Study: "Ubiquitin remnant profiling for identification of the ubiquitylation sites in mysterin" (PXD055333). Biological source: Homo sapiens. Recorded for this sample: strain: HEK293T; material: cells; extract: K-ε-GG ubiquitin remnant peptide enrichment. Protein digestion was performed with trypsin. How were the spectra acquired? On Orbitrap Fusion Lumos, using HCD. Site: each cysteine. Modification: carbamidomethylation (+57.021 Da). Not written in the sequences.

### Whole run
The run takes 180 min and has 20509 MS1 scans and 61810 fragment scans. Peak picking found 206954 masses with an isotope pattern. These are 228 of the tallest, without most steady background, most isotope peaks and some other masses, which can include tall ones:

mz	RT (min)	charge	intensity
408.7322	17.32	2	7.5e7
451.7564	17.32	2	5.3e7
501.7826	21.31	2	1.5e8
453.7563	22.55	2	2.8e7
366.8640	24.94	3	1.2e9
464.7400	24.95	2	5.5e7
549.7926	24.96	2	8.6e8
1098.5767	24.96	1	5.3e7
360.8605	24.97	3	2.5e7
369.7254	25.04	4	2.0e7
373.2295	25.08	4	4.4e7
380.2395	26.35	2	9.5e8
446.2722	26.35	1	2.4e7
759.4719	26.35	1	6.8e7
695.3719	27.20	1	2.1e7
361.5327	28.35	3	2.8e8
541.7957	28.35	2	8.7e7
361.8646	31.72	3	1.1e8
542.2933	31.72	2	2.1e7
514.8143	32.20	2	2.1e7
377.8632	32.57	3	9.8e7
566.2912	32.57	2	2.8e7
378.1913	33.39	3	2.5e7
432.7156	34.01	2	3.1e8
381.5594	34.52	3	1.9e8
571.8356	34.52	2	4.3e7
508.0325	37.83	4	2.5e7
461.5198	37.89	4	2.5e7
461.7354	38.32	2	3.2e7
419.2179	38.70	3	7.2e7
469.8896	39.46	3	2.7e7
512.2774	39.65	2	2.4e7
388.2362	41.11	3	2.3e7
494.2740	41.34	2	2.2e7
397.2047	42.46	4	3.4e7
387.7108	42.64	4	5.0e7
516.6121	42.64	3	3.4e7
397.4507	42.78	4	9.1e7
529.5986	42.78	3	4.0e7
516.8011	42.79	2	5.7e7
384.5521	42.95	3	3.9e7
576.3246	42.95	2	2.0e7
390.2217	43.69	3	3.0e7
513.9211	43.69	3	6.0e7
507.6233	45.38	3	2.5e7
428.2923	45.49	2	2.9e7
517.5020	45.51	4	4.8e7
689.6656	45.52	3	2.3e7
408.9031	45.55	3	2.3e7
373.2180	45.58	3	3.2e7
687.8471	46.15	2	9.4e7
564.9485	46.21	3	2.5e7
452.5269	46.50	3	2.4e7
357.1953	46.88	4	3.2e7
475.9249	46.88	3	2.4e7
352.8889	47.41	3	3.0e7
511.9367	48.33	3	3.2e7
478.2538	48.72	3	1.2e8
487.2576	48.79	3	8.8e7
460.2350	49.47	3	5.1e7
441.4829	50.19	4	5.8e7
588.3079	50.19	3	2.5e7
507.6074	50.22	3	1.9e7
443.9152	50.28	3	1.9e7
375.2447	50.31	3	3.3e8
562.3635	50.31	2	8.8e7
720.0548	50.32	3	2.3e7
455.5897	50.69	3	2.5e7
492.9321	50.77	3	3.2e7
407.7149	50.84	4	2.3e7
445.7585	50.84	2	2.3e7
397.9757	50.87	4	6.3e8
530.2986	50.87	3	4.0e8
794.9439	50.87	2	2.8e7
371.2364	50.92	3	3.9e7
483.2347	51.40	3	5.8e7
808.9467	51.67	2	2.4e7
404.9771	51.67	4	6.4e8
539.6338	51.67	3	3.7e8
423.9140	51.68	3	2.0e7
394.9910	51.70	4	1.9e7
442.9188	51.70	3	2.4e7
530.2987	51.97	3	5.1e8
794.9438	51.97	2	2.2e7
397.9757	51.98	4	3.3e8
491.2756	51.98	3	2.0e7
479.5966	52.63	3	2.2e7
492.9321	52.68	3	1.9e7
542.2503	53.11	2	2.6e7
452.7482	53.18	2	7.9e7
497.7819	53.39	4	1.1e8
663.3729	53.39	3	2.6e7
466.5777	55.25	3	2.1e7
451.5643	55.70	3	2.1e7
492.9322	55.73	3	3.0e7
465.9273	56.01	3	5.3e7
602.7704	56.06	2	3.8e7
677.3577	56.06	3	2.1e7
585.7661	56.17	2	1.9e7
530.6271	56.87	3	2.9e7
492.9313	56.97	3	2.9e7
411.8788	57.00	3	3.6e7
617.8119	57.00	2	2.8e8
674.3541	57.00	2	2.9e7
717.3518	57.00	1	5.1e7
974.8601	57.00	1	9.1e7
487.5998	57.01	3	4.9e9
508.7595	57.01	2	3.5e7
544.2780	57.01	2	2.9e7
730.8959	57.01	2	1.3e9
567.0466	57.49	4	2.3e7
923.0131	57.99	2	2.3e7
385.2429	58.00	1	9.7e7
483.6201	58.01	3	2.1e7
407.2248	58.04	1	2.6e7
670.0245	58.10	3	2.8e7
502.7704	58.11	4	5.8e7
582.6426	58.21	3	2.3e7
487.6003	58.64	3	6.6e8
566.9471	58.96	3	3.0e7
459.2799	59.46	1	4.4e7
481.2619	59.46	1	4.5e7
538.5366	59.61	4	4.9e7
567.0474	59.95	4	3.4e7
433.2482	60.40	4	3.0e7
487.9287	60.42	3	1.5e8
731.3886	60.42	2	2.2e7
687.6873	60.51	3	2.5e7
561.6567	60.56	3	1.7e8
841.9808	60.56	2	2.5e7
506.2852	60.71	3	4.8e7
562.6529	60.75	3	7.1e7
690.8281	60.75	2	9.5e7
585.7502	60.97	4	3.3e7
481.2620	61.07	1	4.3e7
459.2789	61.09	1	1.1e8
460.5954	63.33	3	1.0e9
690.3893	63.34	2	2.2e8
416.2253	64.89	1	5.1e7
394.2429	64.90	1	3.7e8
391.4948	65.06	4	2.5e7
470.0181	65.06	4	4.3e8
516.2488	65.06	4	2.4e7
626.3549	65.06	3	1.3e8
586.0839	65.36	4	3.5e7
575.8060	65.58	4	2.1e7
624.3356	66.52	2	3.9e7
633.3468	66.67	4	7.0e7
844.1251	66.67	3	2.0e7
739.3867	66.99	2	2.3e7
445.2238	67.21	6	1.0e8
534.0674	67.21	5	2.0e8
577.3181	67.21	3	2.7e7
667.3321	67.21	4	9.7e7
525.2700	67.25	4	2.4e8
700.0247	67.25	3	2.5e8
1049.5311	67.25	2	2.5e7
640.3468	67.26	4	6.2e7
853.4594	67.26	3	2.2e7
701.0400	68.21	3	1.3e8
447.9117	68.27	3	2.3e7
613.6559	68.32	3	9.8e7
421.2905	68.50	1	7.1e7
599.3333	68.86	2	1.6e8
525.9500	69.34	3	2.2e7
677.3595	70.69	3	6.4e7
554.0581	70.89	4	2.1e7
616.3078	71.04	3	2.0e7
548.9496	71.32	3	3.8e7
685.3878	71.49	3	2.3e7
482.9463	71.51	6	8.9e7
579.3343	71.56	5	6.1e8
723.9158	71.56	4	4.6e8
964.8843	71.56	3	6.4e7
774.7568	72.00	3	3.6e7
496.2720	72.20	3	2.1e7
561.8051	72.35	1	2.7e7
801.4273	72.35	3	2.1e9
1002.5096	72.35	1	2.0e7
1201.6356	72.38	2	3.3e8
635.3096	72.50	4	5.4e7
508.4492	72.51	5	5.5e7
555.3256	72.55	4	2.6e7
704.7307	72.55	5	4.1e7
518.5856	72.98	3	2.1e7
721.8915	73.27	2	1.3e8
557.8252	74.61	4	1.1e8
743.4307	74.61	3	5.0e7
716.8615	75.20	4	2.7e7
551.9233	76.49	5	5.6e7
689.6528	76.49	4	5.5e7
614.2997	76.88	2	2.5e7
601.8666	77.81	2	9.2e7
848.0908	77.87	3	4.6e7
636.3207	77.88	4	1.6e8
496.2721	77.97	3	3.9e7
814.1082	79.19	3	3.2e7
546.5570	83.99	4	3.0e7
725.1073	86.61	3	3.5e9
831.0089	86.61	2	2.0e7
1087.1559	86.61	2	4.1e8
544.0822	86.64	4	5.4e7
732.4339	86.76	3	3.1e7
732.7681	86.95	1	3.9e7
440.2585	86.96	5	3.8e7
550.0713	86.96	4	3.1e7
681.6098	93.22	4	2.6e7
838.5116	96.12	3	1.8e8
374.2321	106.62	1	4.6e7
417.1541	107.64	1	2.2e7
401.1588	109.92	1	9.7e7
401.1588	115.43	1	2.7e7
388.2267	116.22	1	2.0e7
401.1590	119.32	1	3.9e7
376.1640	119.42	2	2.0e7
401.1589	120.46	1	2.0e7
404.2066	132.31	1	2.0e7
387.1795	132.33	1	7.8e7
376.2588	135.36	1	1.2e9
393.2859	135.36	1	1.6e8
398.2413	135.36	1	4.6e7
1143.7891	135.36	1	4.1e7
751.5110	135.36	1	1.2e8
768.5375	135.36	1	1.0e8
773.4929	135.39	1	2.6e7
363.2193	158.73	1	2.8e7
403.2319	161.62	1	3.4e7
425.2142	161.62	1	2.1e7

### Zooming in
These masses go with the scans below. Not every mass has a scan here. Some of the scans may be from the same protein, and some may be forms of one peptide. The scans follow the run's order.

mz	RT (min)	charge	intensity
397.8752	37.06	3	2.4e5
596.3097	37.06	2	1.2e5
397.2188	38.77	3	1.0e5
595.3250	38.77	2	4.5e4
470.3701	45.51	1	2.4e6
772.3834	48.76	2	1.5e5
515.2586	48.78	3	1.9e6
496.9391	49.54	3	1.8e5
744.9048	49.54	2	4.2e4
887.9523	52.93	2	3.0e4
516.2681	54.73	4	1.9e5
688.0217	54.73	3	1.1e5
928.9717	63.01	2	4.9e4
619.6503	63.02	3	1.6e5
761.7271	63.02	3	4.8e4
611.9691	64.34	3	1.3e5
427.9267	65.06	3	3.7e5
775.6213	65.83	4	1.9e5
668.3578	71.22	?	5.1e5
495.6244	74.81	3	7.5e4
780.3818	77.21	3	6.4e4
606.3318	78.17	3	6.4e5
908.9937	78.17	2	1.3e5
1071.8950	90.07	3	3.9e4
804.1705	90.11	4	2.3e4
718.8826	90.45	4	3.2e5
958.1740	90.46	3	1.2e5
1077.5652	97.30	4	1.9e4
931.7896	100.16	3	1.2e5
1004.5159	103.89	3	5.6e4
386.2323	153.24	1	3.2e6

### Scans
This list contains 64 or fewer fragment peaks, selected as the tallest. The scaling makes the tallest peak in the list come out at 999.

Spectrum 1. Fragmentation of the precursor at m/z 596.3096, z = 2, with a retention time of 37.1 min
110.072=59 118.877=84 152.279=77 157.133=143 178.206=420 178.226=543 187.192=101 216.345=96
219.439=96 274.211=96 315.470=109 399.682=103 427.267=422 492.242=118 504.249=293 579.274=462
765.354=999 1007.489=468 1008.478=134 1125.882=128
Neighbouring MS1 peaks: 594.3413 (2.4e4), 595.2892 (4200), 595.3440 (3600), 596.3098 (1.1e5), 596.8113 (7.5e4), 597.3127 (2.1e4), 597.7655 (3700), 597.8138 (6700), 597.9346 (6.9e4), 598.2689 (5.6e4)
Sequences that fit:
1. ALK[+114.0429]WSSGGSGK, probability 90%
What each peak is:
110.072=59[?] 118.877=84[?] 152.279=77[?] 157.133=143[a(2)] 178.206=420[?] 178.226=543[?] 187.192=101[?] 216.345=96[?]
219.439=96[?] 274.211=96[?] 315.470=109[?] 399.682=103[?] 427.267=422[b(3)] 492.242=118[y(6)] 504.249=293[y(9)++] 579.274=462[y(7)]
765.354=999[y(8)] 1007.489=468[y(9)] 1008.478=134[?] 1125.882=128[?]

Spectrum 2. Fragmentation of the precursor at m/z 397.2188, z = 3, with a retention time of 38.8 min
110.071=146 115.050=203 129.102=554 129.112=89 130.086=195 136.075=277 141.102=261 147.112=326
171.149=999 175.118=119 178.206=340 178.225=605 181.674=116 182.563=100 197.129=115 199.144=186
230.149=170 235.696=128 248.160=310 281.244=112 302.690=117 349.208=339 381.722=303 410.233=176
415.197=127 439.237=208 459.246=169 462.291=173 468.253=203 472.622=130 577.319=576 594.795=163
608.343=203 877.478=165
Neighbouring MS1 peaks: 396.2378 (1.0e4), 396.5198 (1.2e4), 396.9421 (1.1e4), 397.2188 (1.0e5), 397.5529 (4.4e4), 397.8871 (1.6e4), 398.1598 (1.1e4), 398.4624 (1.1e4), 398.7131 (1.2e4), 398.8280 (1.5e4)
Sequences that fit:
1. VVDGK[+114.0429]DLTTK, probability 99%
What each peak is:
110.071=146[?] 115.050=203[?] 129.102=554[y(1)-H2O] 129.112=89[?] 130.086=195[y(1)-NH3] 136.075=277[?] 141.102=261[?] 147.112=326[y(1)]
171.149=999[a(2)] 175.118=119[?] 178.206=340[?] 178.225=605[?] 181.674=116[?] 182.563=100[?] 197.129=115[?] 199.144=186[b(2)]
230.149=170[y(2)-H2O] 235.696=128[?] 248.160=310[y(2)] 281.244=112[?] 302.690=117[?] 349.208=339[y(3)] 381.722=303[?] 410.233=176[y(6)++]
415.197=127[?] 439.237=208[?] 459.246=169[?] 462.291=173[y(4)] 468.253=203[?] 472.622=130[?] 577.319=576[y(5)] 594.795=163[?]
608.343=203[?] 877.478=165[?]

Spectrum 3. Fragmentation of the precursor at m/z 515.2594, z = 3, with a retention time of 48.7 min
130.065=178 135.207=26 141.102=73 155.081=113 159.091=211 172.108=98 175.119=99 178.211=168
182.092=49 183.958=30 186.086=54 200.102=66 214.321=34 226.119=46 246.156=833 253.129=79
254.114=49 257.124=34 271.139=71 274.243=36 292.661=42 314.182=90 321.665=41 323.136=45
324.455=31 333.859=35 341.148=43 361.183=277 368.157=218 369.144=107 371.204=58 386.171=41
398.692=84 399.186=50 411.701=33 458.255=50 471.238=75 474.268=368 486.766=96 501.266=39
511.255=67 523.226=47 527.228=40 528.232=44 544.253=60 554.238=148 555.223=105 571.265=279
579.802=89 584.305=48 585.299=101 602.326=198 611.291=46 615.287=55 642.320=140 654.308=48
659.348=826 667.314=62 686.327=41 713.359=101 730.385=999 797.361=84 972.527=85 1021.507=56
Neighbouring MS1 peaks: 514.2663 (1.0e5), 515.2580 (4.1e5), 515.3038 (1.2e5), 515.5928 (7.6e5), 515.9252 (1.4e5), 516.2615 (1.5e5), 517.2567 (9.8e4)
Sequences that fit:
1. QAADWK[+114.0429]AGQLDAR, probability 99%
What each peak is:
130.065=178[?] 135.207=26[?] 141.102=73[?] 155.081=113[?] 159.091=211[imm(W)] 172.108=98[a(2)] 175.119=99[y(1)] 178.211=168[?]
182.092=49[b(2)-H2O] 183.958=30[?] 186.086=54[int GQ] 200.102=66[b(2)] 214.321=34[?] 226.119=46[?] 246.156=833[y(2)] 253.129=79[b(3)-H2O]
254.114=49[b(3)-NH3] 257.124=34[int AGQ] 271.139=71[b(3)] 274.243=36[?] 292.661=42[y(5)-H2O++] 314.182=90[int K[+114.0429]A] 321.665=41[y(6)-NH3++] 323.136=45[?]
324.455=31[?] 333.859=35[?] 341.148=43[?] 361.183=277[y(3)] 368.157=218[b(4)-H2O] 369.144=107[b(4)-NH3] 371.204=58[int K[+114.0429]AG] 386.171=41[b(4)]
398.692=84[b(6)-H2O++] 399.186=50[b(6)-NH3++] 411.701=33[?] 458.255=50[?] 471.238=75[?] 474.268=368[y(4)] 486.766=96[y(8)++] 501.266=39[?]
511.255=67[?] 523.226=47[?] 527.228=40[?] 528.232=44[?] 544.253=60[int DWK[+114.0429]] 554.238=148[b(5)-H2O] 555.223=105[b(5)-NH3] 571.265=279[?]
579.802=89[y(9)++] 584.305=48[?] 585.299=101[y(5)-NH3] 602.326=198[y(5)] 611.291=46[?] 615.287=55[int ADWK[+114.0429]] 642.320=140[y(6)-NH3] 654.308=48[?]
659.348=826[y(6)] 667.314=62[?] 686.327=41[?] 713.359=101[y(7)-NH3] 730.385=999[y(7)] 797.361=84[b(6)-NH3] 972.527=85[y(8)] 1021.507=56[?]

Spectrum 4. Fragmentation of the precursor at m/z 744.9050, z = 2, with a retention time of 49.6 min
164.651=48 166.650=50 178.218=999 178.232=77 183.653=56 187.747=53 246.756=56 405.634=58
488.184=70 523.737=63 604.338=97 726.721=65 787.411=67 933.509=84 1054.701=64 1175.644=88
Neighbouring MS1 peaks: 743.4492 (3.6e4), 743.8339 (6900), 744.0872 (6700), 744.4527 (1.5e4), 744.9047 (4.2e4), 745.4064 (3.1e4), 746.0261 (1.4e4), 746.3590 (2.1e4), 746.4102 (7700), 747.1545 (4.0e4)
Sequences that fit:
1. IAELESK[+114.0429]TNTLR, probability 90%
What each peak is:
164.651=48[?] 166.650=50[?] 178.218=999[?] 178.232=77[?] 183.653=56[?] 187.747=53[?] 246.756=56[?] 405.634=58[?]
488.184=70[?] 523.737=63[?] 604.338=97[y(5)] 726.721=65[?] 787.411=67[?] 933.509=84[y(7)] 1054.701=64[?] 1175.644=88[y(9)]

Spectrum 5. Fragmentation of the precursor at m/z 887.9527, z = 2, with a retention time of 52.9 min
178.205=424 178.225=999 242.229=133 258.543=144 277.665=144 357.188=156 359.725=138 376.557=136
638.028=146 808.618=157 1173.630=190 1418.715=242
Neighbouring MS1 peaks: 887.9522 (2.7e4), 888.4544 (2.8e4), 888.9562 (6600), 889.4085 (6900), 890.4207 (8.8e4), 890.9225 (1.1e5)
Sequences that fit:
1. NK[+114.0429]SSASVVFTTYTQK, probability 60%
What each peak is:
178.205=424[?] 178.225=999[?] 242.229=133[?] 258.543=144[?] 277.665=144[?] 357.188=156[b(2)] 359.725=138[?] 376.557=136[?]
638.028=146[?] 808.618=157[?] 1173.630=190[y(10)] 1418.715=242[y(13)]

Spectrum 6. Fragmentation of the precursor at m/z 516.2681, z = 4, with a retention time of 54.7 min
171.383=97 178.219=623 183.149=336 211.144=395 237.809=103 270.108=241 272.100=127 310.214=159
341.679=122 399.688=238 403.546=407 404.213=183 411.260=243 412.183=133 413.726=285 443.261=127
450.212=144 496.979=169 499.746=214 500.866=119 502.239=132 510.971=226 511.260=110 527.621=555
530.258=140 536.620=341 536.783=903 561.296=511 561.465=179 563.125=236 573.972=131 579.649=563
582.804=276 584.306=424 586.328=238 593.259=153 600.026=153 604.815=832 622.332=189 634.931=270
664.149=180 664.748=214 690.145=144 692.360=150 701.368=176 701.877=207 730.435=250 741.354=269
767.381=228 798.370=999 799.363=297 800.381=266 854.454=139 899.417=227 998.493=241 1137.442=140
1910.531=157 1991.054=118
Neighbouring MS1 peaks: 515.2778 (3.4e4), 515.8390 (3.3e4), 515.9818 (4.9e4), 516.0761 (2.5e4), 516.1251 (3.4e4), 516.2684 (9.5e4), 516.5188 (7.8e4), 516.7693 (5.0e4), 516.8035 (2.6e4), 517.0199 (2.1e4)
Sequences that fit:
1. GPDAASK[+114.0429]LPLVTPHTQCR, probability 90%
What each peak is:
171.383=97[?] 178.219=623[?] 183.149=336[?] 211.144=395[?] 237.809=103[?] 270.108=241[b(3)] 272.100=127[?] 310.214=159[int PLV]
341.679=122[?] 399.688=238[y(6)++] 403.546=407[y(10)+++] 404.213=183[?] 411.260=243[int PLVT] 412.183=133[b(5)] 413.726=285[?] 443.261=127[int SK[+114.0429]L]
450.212=144[y(7)++] 496.979=169[?] 499.746=214[y(8)++] 500.866=119[?] 502.239=132[?] 510.971=226[?] 511.260=110[?] 527.621=555[?]
530.258=140[?] 536.620=341[?] 536.783=903[?] 561.296=511[?] 561.465=179[?] 563.125=236[?] 573.972=131[?] 579.649=563[?]
582.804=276[?] 584.306=424[?] 586.328=238[?] 593.259=153[?] 600.026=153[?] 604.815=832[y(10)++] 622.332=189[?] 634.931=270[?]
664.149=180[?] 664.748=214[?] 690.145=144[?] 692.360=150[?] 701.368=176[?] 701.877=207[?] 730.435=250[?] 741.354=269[b(7)]
767.381=228[?] 798.370=999[y(6)] 799.363=297[?] 800.381=266[?] 854.454=139[?] 899.417=227[y(7)] 998.493=241[y(8)] 1137.442=140[?]
1910.531=157[?] 1991.054=118[?]

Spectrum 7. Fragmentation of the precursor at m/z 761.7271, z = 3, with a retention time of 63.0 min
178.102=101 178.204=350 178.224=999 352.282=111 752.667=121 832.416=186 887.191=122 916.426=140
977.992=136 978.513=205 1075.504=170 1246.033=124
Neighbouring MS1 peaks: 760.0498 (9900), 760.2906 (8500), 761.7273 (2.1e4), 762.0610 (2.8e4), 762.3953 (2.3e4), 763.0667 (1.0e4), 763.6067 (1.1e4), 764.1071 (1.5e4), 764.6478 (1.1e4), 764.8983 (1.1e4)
Sequences that fit:
1. VAASPK[+114.0429]SPTAALNESLVECPK, probability 60%
What each peak is:
178.102=101[?] 178.204=350[?] 178.224=999[?] 352.282=111[?] 752.667=121[?] 832.416=186[y(7)] 887.191=122[?] 916.426=140[?]
977.992=136[y(17)++] 978.513=205[?] 1075.504=170[y(9)] 1246.033=124[?]

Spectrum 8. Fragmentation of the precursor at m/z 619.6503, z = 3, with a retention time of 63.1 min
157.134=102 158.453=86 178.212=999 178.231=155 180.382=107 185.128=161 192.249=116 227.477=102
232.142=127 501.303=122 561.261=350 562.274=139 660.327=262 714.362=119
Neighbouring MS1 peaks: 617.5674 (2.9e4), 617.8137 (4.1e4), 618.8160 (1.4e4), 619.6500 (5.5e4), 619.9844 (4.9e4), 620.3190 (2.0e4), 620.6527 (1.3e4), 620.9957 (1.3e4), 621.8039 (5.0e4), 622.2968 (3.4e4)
Sequences that fit:
1. LAAEK[+114.0429]EALEQVAEEGR, probability 90%
What each peak is:
157.134=102[a(2)] 158.453=86[?] 178.212=999[?] 178.231=155[?] 180.382=107[?] 185.128=161[b(2)] 192.249=116[?] 227.477=102[?]
232.142=127[y(2)] 501.303=122[?] 561.261=350[y(5)] 562.274=139[?] 660.327=262[y(6)] 714.362=119[?]

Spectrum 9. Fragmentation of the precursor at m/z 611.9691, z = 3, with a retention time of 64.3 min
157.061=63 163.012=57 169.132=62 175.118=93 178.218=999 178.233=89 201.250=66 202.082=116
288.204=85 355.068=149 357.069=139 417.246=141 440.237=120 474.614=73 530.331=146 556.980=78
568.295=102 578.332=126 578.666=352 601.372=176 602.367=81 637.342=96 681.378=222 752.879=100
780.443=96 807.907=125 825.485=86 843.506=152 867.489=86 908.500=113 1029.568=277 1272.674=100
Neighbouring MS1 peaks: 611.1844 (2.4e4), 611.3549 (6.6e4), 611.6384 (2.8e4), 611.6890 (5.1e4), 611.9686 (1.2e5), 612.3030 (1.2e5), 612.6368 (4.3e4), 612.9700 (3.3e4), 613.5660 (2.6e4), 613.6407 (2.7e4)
Sequences that fit:
1. SNQTMGWGEK[+114.0429]AIEIR, probability 99%
What each peak is:
157.061=63[?] 163.012=57[?] 169.132=62[?] 175.118=93[y(1)] 178.218=999[?] 178.233=89[?] 201.250=66[?] 202.082=116[b(2)]
288.204=85[y(2)] 355.068=149[?] 357.069=139[?] 417.246=141[y(3)] 440.237=120[?] 474.614=73[?] 530.331=146[y(4)] 556.980=78[?]
568.295=102[?] 578.332=126[?] 578.666=352[?] 601.372=176[y(5)] 602.367=81[?] 637.342=96[?] 681.378=222[?] 752.879=100[y(12)++]
780.443=96[?] 807.907=125[y(13)-H2O++] 825.485=86[y(6)-H2O] 843.506=152[y(6)] 867.489=86[?] 908.500=113[?] 1029.568=277[y(8)] 1272.674=100[y(10)]

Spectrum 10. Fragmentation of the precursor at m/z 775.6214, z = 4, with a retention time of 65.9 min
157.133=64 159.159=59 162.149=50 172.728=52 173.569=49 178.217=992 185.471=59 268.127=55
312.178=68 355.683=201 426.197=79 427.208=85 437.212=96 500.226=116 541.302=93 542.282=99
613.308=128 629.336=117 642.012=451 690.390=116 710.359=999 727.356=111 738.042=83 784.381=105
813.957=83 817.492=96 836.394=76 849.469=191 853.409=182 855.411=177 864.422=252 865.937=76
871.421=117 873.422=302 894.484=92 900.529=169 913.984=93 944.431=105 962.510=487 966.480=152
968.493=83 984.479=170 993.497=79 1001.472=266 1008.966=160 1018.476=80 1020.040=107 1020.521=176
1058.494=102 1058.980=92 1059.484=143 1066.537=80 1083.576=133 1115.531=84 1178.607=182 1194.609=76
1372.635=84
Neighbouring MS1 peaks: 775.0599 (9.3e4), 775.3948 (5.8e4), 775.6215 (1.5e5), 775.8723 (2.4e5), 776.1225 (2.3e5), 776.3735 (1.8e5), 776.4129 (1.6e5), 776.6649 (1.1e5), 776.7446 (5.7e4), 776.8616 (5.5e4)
Sequences that fit:
1. SPTAALNESLVECPK[+114.0429]CNIQYPATEHR, probability 90%
What each peak is:
157.133=64[?] 159.159=59[?] 162.149=50[?] 172.728=52[?] 173.569=49[?] 178.217=992[?] 185.471=59[?] 268.127=55[b(3)-H2O]
312.178=68[y(2)] 355.683=201[y(6)++] 426.197=79[?] 427.208=85[?] 437.212=96[y(7)++] 500.226=116[int CPK[+114.0429]] 541.302=93[b(6)] 542.282=99[?]
613.308=128[y(5)] 629.336=117[?] 642.012=451[?] 690.390=116[?] 710.359=999[y(6)] 727.356=111[int PK[+114.0429]CNI] 738.042=83[?] 784.381=105[b(8)]
813.957=83[?] 817.492=96[?] 836.394=76[?] 849.469=191[?] 853.409=182[b(9)-H2O] 855.411=177[y(7)-H2O] 864.422=252[y(13)++] 865.937=76[?]
871.421=117[b(9)] 873.422=302[y(7)] 894.484=92[?] 900.529=169[?] 913.984=93[?] 944.431=105[y(14)++] 962.510=487[?] 966.480=152[b(10)-H2O]
968.493=83[?] 984.479=170[?] 993.497=79[?] 1001.472=266[y(8)] 1008.966=160[y(15)++] 1018.476=80[?] 1020.040=107[?] 1020.521=176[?]
1058.494=102[y(16)++] 1058.980=92[?] 1059.484=143[?] 1066.537=80[b(11)-NH3] 1083.576=133[b(11)] 1115.531=84[?] 1178.607=182[?] 1194.609=76[b(12)-H2O]
1372.635=84[b(13)]

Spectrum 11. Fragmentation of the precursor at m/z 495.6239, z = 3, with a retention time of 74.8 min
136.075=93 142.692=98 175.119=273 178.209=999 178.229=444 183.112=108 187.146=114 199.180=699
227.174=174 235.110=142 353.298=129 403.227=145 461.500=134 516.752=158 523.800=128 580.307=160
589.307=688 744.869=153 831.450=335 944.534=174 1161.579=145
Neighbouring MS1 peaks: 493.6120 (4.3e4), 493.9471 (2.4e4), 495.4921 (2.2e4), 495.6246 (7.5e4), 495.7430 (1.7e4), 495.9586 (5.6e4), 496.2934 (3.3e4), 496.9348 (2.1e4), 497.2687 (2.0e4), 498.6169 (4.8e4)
Sequences that fit:
1. LIVSQLK[+114.0429]WLDR, probability 99%
What each peak is:
136.075=93[?] 142.692=98[?] 175.119=273[y(1)] 178.209=999[?] 178.229=444[?] 183.112=108[?] 187.146=114[?] 199.180=699[a(2)]
227.174=174[b(2)] 235.110=142[?] 353.298=129[?] 403.227=145[y(3)] 461.500=134[?] 516.752=158[?] 523.800=128[?] 580.307=160[y(8)++]
589.307=688[y(4)] 744.869=153[?] 831.450=335[y(5)] 944.534=174[y(6)] 1161.579=145[?]

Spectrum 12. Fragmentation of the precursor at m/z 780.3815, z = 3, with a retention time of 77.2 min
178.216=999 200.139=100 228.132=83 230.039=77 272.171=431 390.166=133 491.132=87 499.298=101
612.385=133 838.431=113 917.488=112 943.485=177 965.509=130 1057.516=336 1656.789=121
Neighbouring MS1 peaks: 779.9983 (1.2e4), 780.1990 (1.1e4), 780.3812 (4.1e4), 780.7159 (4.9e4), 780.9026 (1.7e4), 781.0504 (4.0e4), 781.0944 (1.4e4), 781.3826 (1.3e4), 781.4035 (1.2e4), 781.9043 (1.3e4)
Sequences that fit:
1. LPEYFFENK[+114.0429]NSDEINIPR, probability 90%
What each peak is:
178.216=999[?] 200.139=100[int IN-CO] 228.132=83[int IN] 230.039=77[?] 272.171=431[y(2)] 390.166=133[int PEY] 491.132=87[?] 499.298=101[y(4)]
612.385=133[y(5)] 838.431=113[y(7)-H2O] 917.488=112[?] 943.485=177[y(8)] 965.509=130[?] 1057.516=336[y(9)] 1656.789=121[?]

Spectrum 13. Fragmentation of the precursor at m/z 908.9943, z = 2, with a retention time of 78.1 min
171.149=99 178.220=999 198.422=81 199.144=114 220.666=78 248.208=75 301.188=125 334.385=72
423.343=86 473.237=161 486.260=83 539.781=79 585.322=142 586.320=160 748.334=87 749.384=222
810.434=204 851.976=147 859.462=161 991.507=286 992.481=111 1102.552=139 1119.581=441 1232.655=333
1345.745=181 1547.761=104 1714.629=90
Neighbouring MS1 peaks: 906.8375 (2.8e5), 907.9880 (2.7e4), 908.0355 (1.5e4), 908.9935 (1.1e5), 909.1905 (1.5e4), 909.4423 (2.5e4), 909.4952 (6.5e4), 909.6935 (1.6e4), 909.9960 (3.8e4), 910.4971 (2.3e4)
Sequences that fit:
1. VVGSELIQK[+114.0429]YLGDGPK, probability 99%
What each peak is:
171.149=99[a(2)] 178.220=999[?] 198.422=81[?] 199.144=114[b(2)] 220.666=78[?] 248.208=75[?] 301.188=125[y(3)] 334.385=72[?]
423.343=86[?] 473.237=161[y(5)] 486.260=83[?] 539.781=79[?] 585.322=142[b(6)] 586.320=160[y(6)] 748.334=87[?] 749.384=222[y(7)]
810.434=204[?] 851.976=147[?] 859.462=161[y(15)++] 991.507=286[y(8)] 992.481=111[?] 1102.552=139[y(9)-NH3] 1119.581=441[y(9)] 1232.655=333[y(10)]
1345.745=181[y(11)] 1547.761=104[?] 1714.629=90[?]

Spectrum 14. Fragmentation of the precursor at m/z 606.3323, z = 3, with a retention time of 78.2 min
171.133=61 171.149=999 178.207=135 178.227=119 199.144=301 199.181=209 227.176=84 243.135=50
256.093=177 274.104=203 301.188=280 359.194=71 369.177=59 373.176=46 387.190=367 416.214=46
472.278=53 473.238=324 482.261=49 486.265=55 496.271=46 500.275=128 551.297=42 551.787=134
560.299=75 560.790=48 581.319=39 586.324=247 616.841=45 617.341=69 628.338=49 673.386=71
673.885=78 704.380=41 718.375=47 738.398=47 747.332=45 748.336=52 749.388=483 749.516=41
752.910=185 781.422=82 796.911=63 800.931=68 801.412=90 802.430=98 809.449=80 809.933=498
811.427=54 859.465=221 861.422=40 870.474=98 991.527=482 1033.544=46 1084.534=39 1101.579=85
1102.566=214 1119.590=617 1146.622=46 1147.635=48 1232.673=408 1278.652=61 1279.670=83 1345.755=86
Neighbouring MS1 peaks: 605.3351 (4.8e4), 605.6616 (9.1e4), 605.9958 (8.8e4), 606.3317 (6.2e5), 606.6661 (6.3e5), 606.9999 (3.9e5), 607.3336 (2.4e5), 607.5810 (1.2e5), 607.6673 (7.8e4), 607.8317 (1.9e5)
Same neutral mass as scan 13, at another charge and at about the same time. Recurring here: scan 13's y(5), y(6), y(7), y(8), y(9), y(10), y(11) and y(15)++.
Sequences that fit:
1. VVGSELIQK[+114.0429]YLGDGPK, probability 99%
What each peak is:
171.133=61[?] 171.149=999[a(2)] 178.207=135[?] 178.227=119[?] 199.144=301[b(2)] 199.181=209[int LI-CO] 227.176=84[int LI] 243.135=50[int EL]
256.093=177[int GSE-H2O] 274.104=203[int GSE] 301.188=280[y(3)] 359.194=71[?] 369.177=59[?] 373.176=46[int VGSE] 387.190=367[int GSEL] 416.214=46[y(4)]
472.278=53[?] 473.238=324[y(5)] 482.261=49[?] 486.265=55[?] 496.271=46[y(8)++] 500.275=128[?] 551.297=42[y(9)-H2O++] 551.787=134[y(9)-NH3++]
560.299=75[y(9)++] 560.790=48[?] 581.319=39[?] 586.324=247[y(6)] 616.841=45[y(10)++] 617.341=69[y(10)++ M+1] 628.338=49[?] 673.386=71[y(11)++]
673.885=78[y(11)++ M+1] 704.380=41[?] 718.375=47[?] 738.398=47[?] 747.332=45[?] 748.336=52[?] 749.388=483[y(7)] 749.516=41[?]
752.910=185[?] 781.422=82[y(13)++] 796.911=63[?] 800.931=68[y(14)-H2O++] 801.412=90[y(14)-NH3++] 802.430=98[?] 809.449=80[b(8)-NH3] 809.933=498[y(14)++]
811.427=54[?] 859.465=221[y(15)++] 861.422=40[?] 870.474=98[?] 991.527=482[y(8)] 1033.544=46[?] 1084.534=39[?] 1101.579=85[y(9)-H2O]
1102.566=214[y(9)-NH3] 1119.590=617[y(9)] 1146.622=46[?] 1147.635=48[?] 1232.673=408[y(10)] 1278.652=61[?] 1279.670=83[?] 1345.755=86[y(11)]

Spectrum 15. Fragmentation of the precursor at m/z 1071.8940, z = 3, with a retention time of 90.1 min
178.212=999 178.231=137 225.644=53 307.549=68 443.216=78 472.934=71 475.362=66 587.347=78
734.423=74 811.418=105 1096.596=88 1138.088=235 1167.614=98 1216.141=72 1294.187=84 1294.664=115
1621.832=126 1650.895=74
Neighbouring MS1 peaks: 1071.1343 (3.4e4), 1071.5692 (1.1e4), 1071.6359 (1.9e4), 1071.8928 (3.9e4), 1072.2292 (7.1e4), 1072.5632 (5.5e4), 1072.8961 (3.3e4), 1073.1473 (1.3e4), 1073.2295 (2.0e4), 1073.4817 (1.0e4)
Sequences that fit:
1. AIEEIAGVGVPELINSPK[+114.0429]DASSSTFPTLTR, probability 90%
What each peak is:
178.212=999[?] 178.231=137[?] 225.644=53[?] 307.549=68[?] 443.216=78[b(4)] 472.934=71[?] 475.362=66[?] 587.347=78[y(5)]
734.423=74[y(6)] 811.418=105[y(14)++] 1096.596=88[?] 1138.088=235[y(20)++] 1167.614=98[y(11)] 1216.141=72[y(22)++] 1294.187=84[y(24)++] 1294.664=115[?]
1621.832=126[y(14)] 1650.895=74[?]

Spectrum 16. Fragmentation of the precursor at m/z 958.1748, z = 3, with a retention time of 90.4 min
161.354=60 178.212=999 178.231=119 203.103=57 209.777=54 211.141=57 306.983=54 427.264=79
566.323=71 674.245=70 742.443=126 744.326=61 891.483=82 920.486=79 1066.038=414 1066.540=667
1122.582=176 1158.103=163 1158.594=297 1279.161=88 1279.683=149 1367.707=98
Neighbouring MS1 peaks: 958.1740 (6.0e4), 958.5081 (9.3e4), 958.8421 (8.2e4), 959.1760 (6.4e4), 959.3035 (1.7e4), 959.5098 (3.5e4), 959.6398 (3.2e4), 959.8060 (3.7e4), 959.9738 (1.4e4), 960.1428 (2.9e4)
Sequences that fit:
1. TTLK[+114.0429]ALPEGACHLSCLQIASFLLSK, probability 90%
What each peak is:
161.354=60[?] 178.212=999[?] 178.231=119[?] 203.103=57[b(2)] 209.777=54[?] 211.141=57[?] 306.983=54[?] 427.264=79[int LK[+114.0429]A]
566.323=71[?] 674.245=70[?] 742.443=126[b(6)] 744.326=61[?] 891.483=82[?] 920.486=79[?] 1066.038=414[y(19)++] 1066.540=667[y(19)++ M+1]
1122.582=176[y(20)++] 1158.103=163[y(21)++] 1158.594=297[?] 1279.161=88[y(22)++] 1279.683=149[y(11)] 1367.707=98[?]

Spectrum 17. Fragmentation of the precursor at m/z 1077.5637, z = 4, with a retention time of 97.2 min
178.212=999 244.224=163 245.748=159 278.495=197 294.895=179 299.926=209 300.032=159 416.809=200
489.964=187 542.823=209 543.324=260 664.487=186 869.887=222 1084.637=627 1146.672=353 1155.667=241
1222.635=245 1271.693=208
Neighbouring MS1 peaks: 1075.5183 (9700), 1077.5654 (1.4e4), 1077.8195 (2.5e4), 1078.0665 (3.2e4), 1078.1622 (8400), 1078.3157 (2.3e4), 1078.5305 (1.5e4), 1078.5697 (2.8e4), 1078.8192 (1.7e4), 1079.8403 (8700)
Sequences that fit:
1. FSGFTQK[+114.0429]LAGAWASEAYSPQGLKPVVSTEAPPIIFATPTK, probability 45%
2. FSGFTQKLAGAWASEAYSPQGLK[+114.0429]PVVSTEAPPIIFATPTK, probability 15%
Too few site-determining ions to place the modification firmly.
What each peak is (best match):
178.212=999[?] 244.224=163[?] 245.748=159[?] 278.495=197[?] 294.895=179[?] 299.926=209[?] 300.032=159[?] 416.809=200[?]
489.964=187[?] 542.823=209[y(10)++] 543.324=260[y(10)++ M+1] 664.487=186[?] 869.887=222[?] 1084.637=627[y(10)] 1146.672=353[?] 1155.667=241[y(11)]
1222.635=245[b(11)] 1271.693=208[?]

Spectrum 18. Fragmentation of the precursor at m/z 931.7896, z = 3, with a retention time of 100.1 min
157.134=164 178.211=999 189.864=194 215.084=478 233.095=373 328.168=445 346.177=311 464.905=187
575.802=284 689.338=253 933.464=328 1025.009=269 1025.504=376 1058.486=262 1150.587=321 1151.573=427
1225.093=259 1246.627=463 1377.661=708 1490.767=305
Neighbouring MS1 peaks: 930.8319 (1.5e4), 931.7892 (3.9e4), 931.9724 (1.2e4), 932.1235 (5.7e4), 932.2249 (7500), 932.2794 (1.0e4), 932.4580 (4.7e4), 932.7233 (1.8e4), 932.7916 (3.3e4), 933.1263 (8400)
Sequences that fit:
1. MTLADDVTLDDLIMAK[+114.0429]DDLSGADIK, probability 85%
What each peak is:
157.134=164[?] 178.211=999[?] 189.864=194[?] 215.084=478[b(2)-H2O] 233.095=373[b(2)] 328.168=445[b(3)-H2O] 346.177=311[b(3)] 464.905=187[?]
575.802=284[?] 689.338=253[y(12)++] 933.464=328[y(9)] 1025.009=269[?] 1025.504=376[?] 1058.486=262[?] 1150.587=321[?] 1151.573=427[?]
1225.093=259[?] 1246.627=463[y(11)] 1377.661=708[y(12)] 1490.767=305[y(13)]

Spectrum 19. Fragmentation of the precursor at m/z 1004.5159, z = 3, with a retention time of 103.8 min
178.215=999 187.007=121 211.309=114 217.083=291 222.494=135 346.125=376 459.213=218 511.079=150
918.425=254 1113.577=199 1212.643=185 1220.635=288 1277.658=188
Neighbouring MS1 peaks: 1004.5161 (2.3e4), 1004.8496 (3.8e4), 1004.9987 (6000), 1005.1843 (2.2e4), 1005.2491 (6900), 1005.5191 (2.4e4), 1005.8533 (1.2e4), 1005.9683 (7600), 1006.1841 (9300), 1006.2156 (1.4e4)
Sequences that fit:
1. SEELLSQVQFLYTSLLK[+114.0429]QQEEQTR, probability 60%
What each peak is:
178.215=999[?] 187.007=121[?] 211.309=114[?] 217.083=291[b(2)] 222.494=135[?] 346.125=376[b(3)] 459.213=218[b(4)] 511.079=150[?]
918.425=254[y(7)] 1113.577=199[?] 1212.643=185[?] 1220.635=288[y(19)++] 1277.658=188[?]

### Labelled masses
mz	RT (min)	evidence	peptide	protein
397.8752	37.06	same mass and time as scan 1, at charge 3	ALK[+114.0429]WSSGGSGK	GET4
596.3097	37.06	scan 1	ALK[+114.0429]WSSGGSGK	GET4
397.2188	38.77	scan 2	VVDGK[+114.0429]DLTTK	FANCD2
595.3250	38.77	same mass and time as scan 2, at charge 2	VVDGK[+114.0429]DLTTK	FANCD2
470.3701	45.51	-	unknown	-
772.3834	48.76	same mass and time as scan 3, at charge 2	QAADWK[+114.0429]AGQLDAR	ITPRIP
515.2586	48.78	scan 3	QAADWK[+114.0429]AGQLDAR	ITPRIP
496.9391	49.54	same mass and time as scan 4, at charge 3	IAELESK[+114.0429]TNTLR	CEP55
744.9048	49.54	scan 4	IAELESK[+114.0429]TNTLR	CEP55
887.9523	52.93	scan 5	NK[+114.0429]SSASVVFTTYTQK (uncertain)	GET4, if the peptide is right
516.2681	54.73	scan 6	GPDAASK[+114.0429]LPLVTPHTQCR	PSMC1
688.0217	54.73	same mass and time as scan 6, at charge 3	GPDAASK[+114.0429]LPLVTPHTQCR	PSMC1
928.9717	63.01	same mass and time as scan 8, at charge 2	LAAEK[+114.0429]EALEQVAEEGR	ITPRIP
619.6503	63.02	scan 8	LAAEK[+114.0429]EALEQVAEEGR	ITPRIP
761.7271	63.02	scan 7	VAASPK[+114.0429]SPTAALNESLVECPK (uncertain)	CEP55, if the peptide is right
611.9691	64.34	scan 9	SNQTMGWGEK[+114.0429]AIEIR	MAP4K4
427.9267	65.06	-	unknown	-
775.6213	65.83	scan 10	SPTAALNESLVECPK[+114.0429]CNIQYPATEHR	CEP55
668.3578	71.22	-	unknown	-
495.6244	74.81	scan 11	LIVSQLK[+114.0429]WLDR	FANCD2
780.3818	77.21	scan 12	LPEYFFENK[+114.0429]NSDEINIPR	FANCD2
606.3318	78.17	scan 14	VVGSELIQK[+114.0429]YLGDGPK	PSMC1
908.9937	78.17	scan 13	VVGSELIQK[+114.0429]YLGDGPK	PSMC1
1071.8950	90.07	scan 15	AIEEIAGVGVPELINSPK[+114.0429]DASSSTFPTLTR	FANCD2
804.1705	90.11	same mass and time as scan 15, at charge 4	AIEEIAGVGVPELINSPK[+114.0429]DASSSTFPTLTR	FANCD2
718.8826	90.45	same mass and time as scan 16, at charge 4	TTLK[+114.0429]ALPEGACHLSCLQIASFLLSK	ITPRIP
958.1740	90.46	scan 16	TTLK[+114.0429]ALPEGACHLSCLQIASFLLSK	ITPRIP
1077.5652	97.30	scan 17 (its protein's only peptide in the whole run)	FSGFTQK[+114.0429]LAGAWASEAYSPQGLKPVVSTEAPPIIFATPTK (only a guess)	COX7A2L, if the peptide is right (rests on one peptide)
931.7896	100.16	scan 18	MTLADDVTLDDLIMAK[+114.0429]DDLSGADIK	PSMC1
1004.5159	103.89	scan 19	SEELLSQVQFLYTSLLK[+114.0429]QQEEQTR (uncertain)	CEP55, if the peptide is right
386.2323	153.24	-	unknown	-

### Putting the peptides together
- Scans 2, 11, 12 and 15: 4 peptides of Fanconi anemia group D2 protein (FANCD2, Q9BXW9). These scans cover residues 157-195 and 1199-1228 of its 1451 residues.
- Scans 3, 8 and 16: 3 peptides of Inositol 1,4,5-trisphosphate receptor-interacting protein (ITPRIP, Q8IWB1). These scans cover residues 62-77, 394-418 and 445-457 of its 547 residues.
- Scans 4 and 10: 2 peptides of Centrosomal protein of 55 kDa (CEP55, Q53EZ4). These scans cover residues 139-150 and 428-453 of its 464 residues. Scans 7 and 19 may belong here too.
- Scans 6, 13, 14 and 18: 3 peptides of 26S proteasome regulatory subunit 4 (PSMC1, P62191). These scans cover residues 42-59, 250-265 and 372-396 of its 440 residues.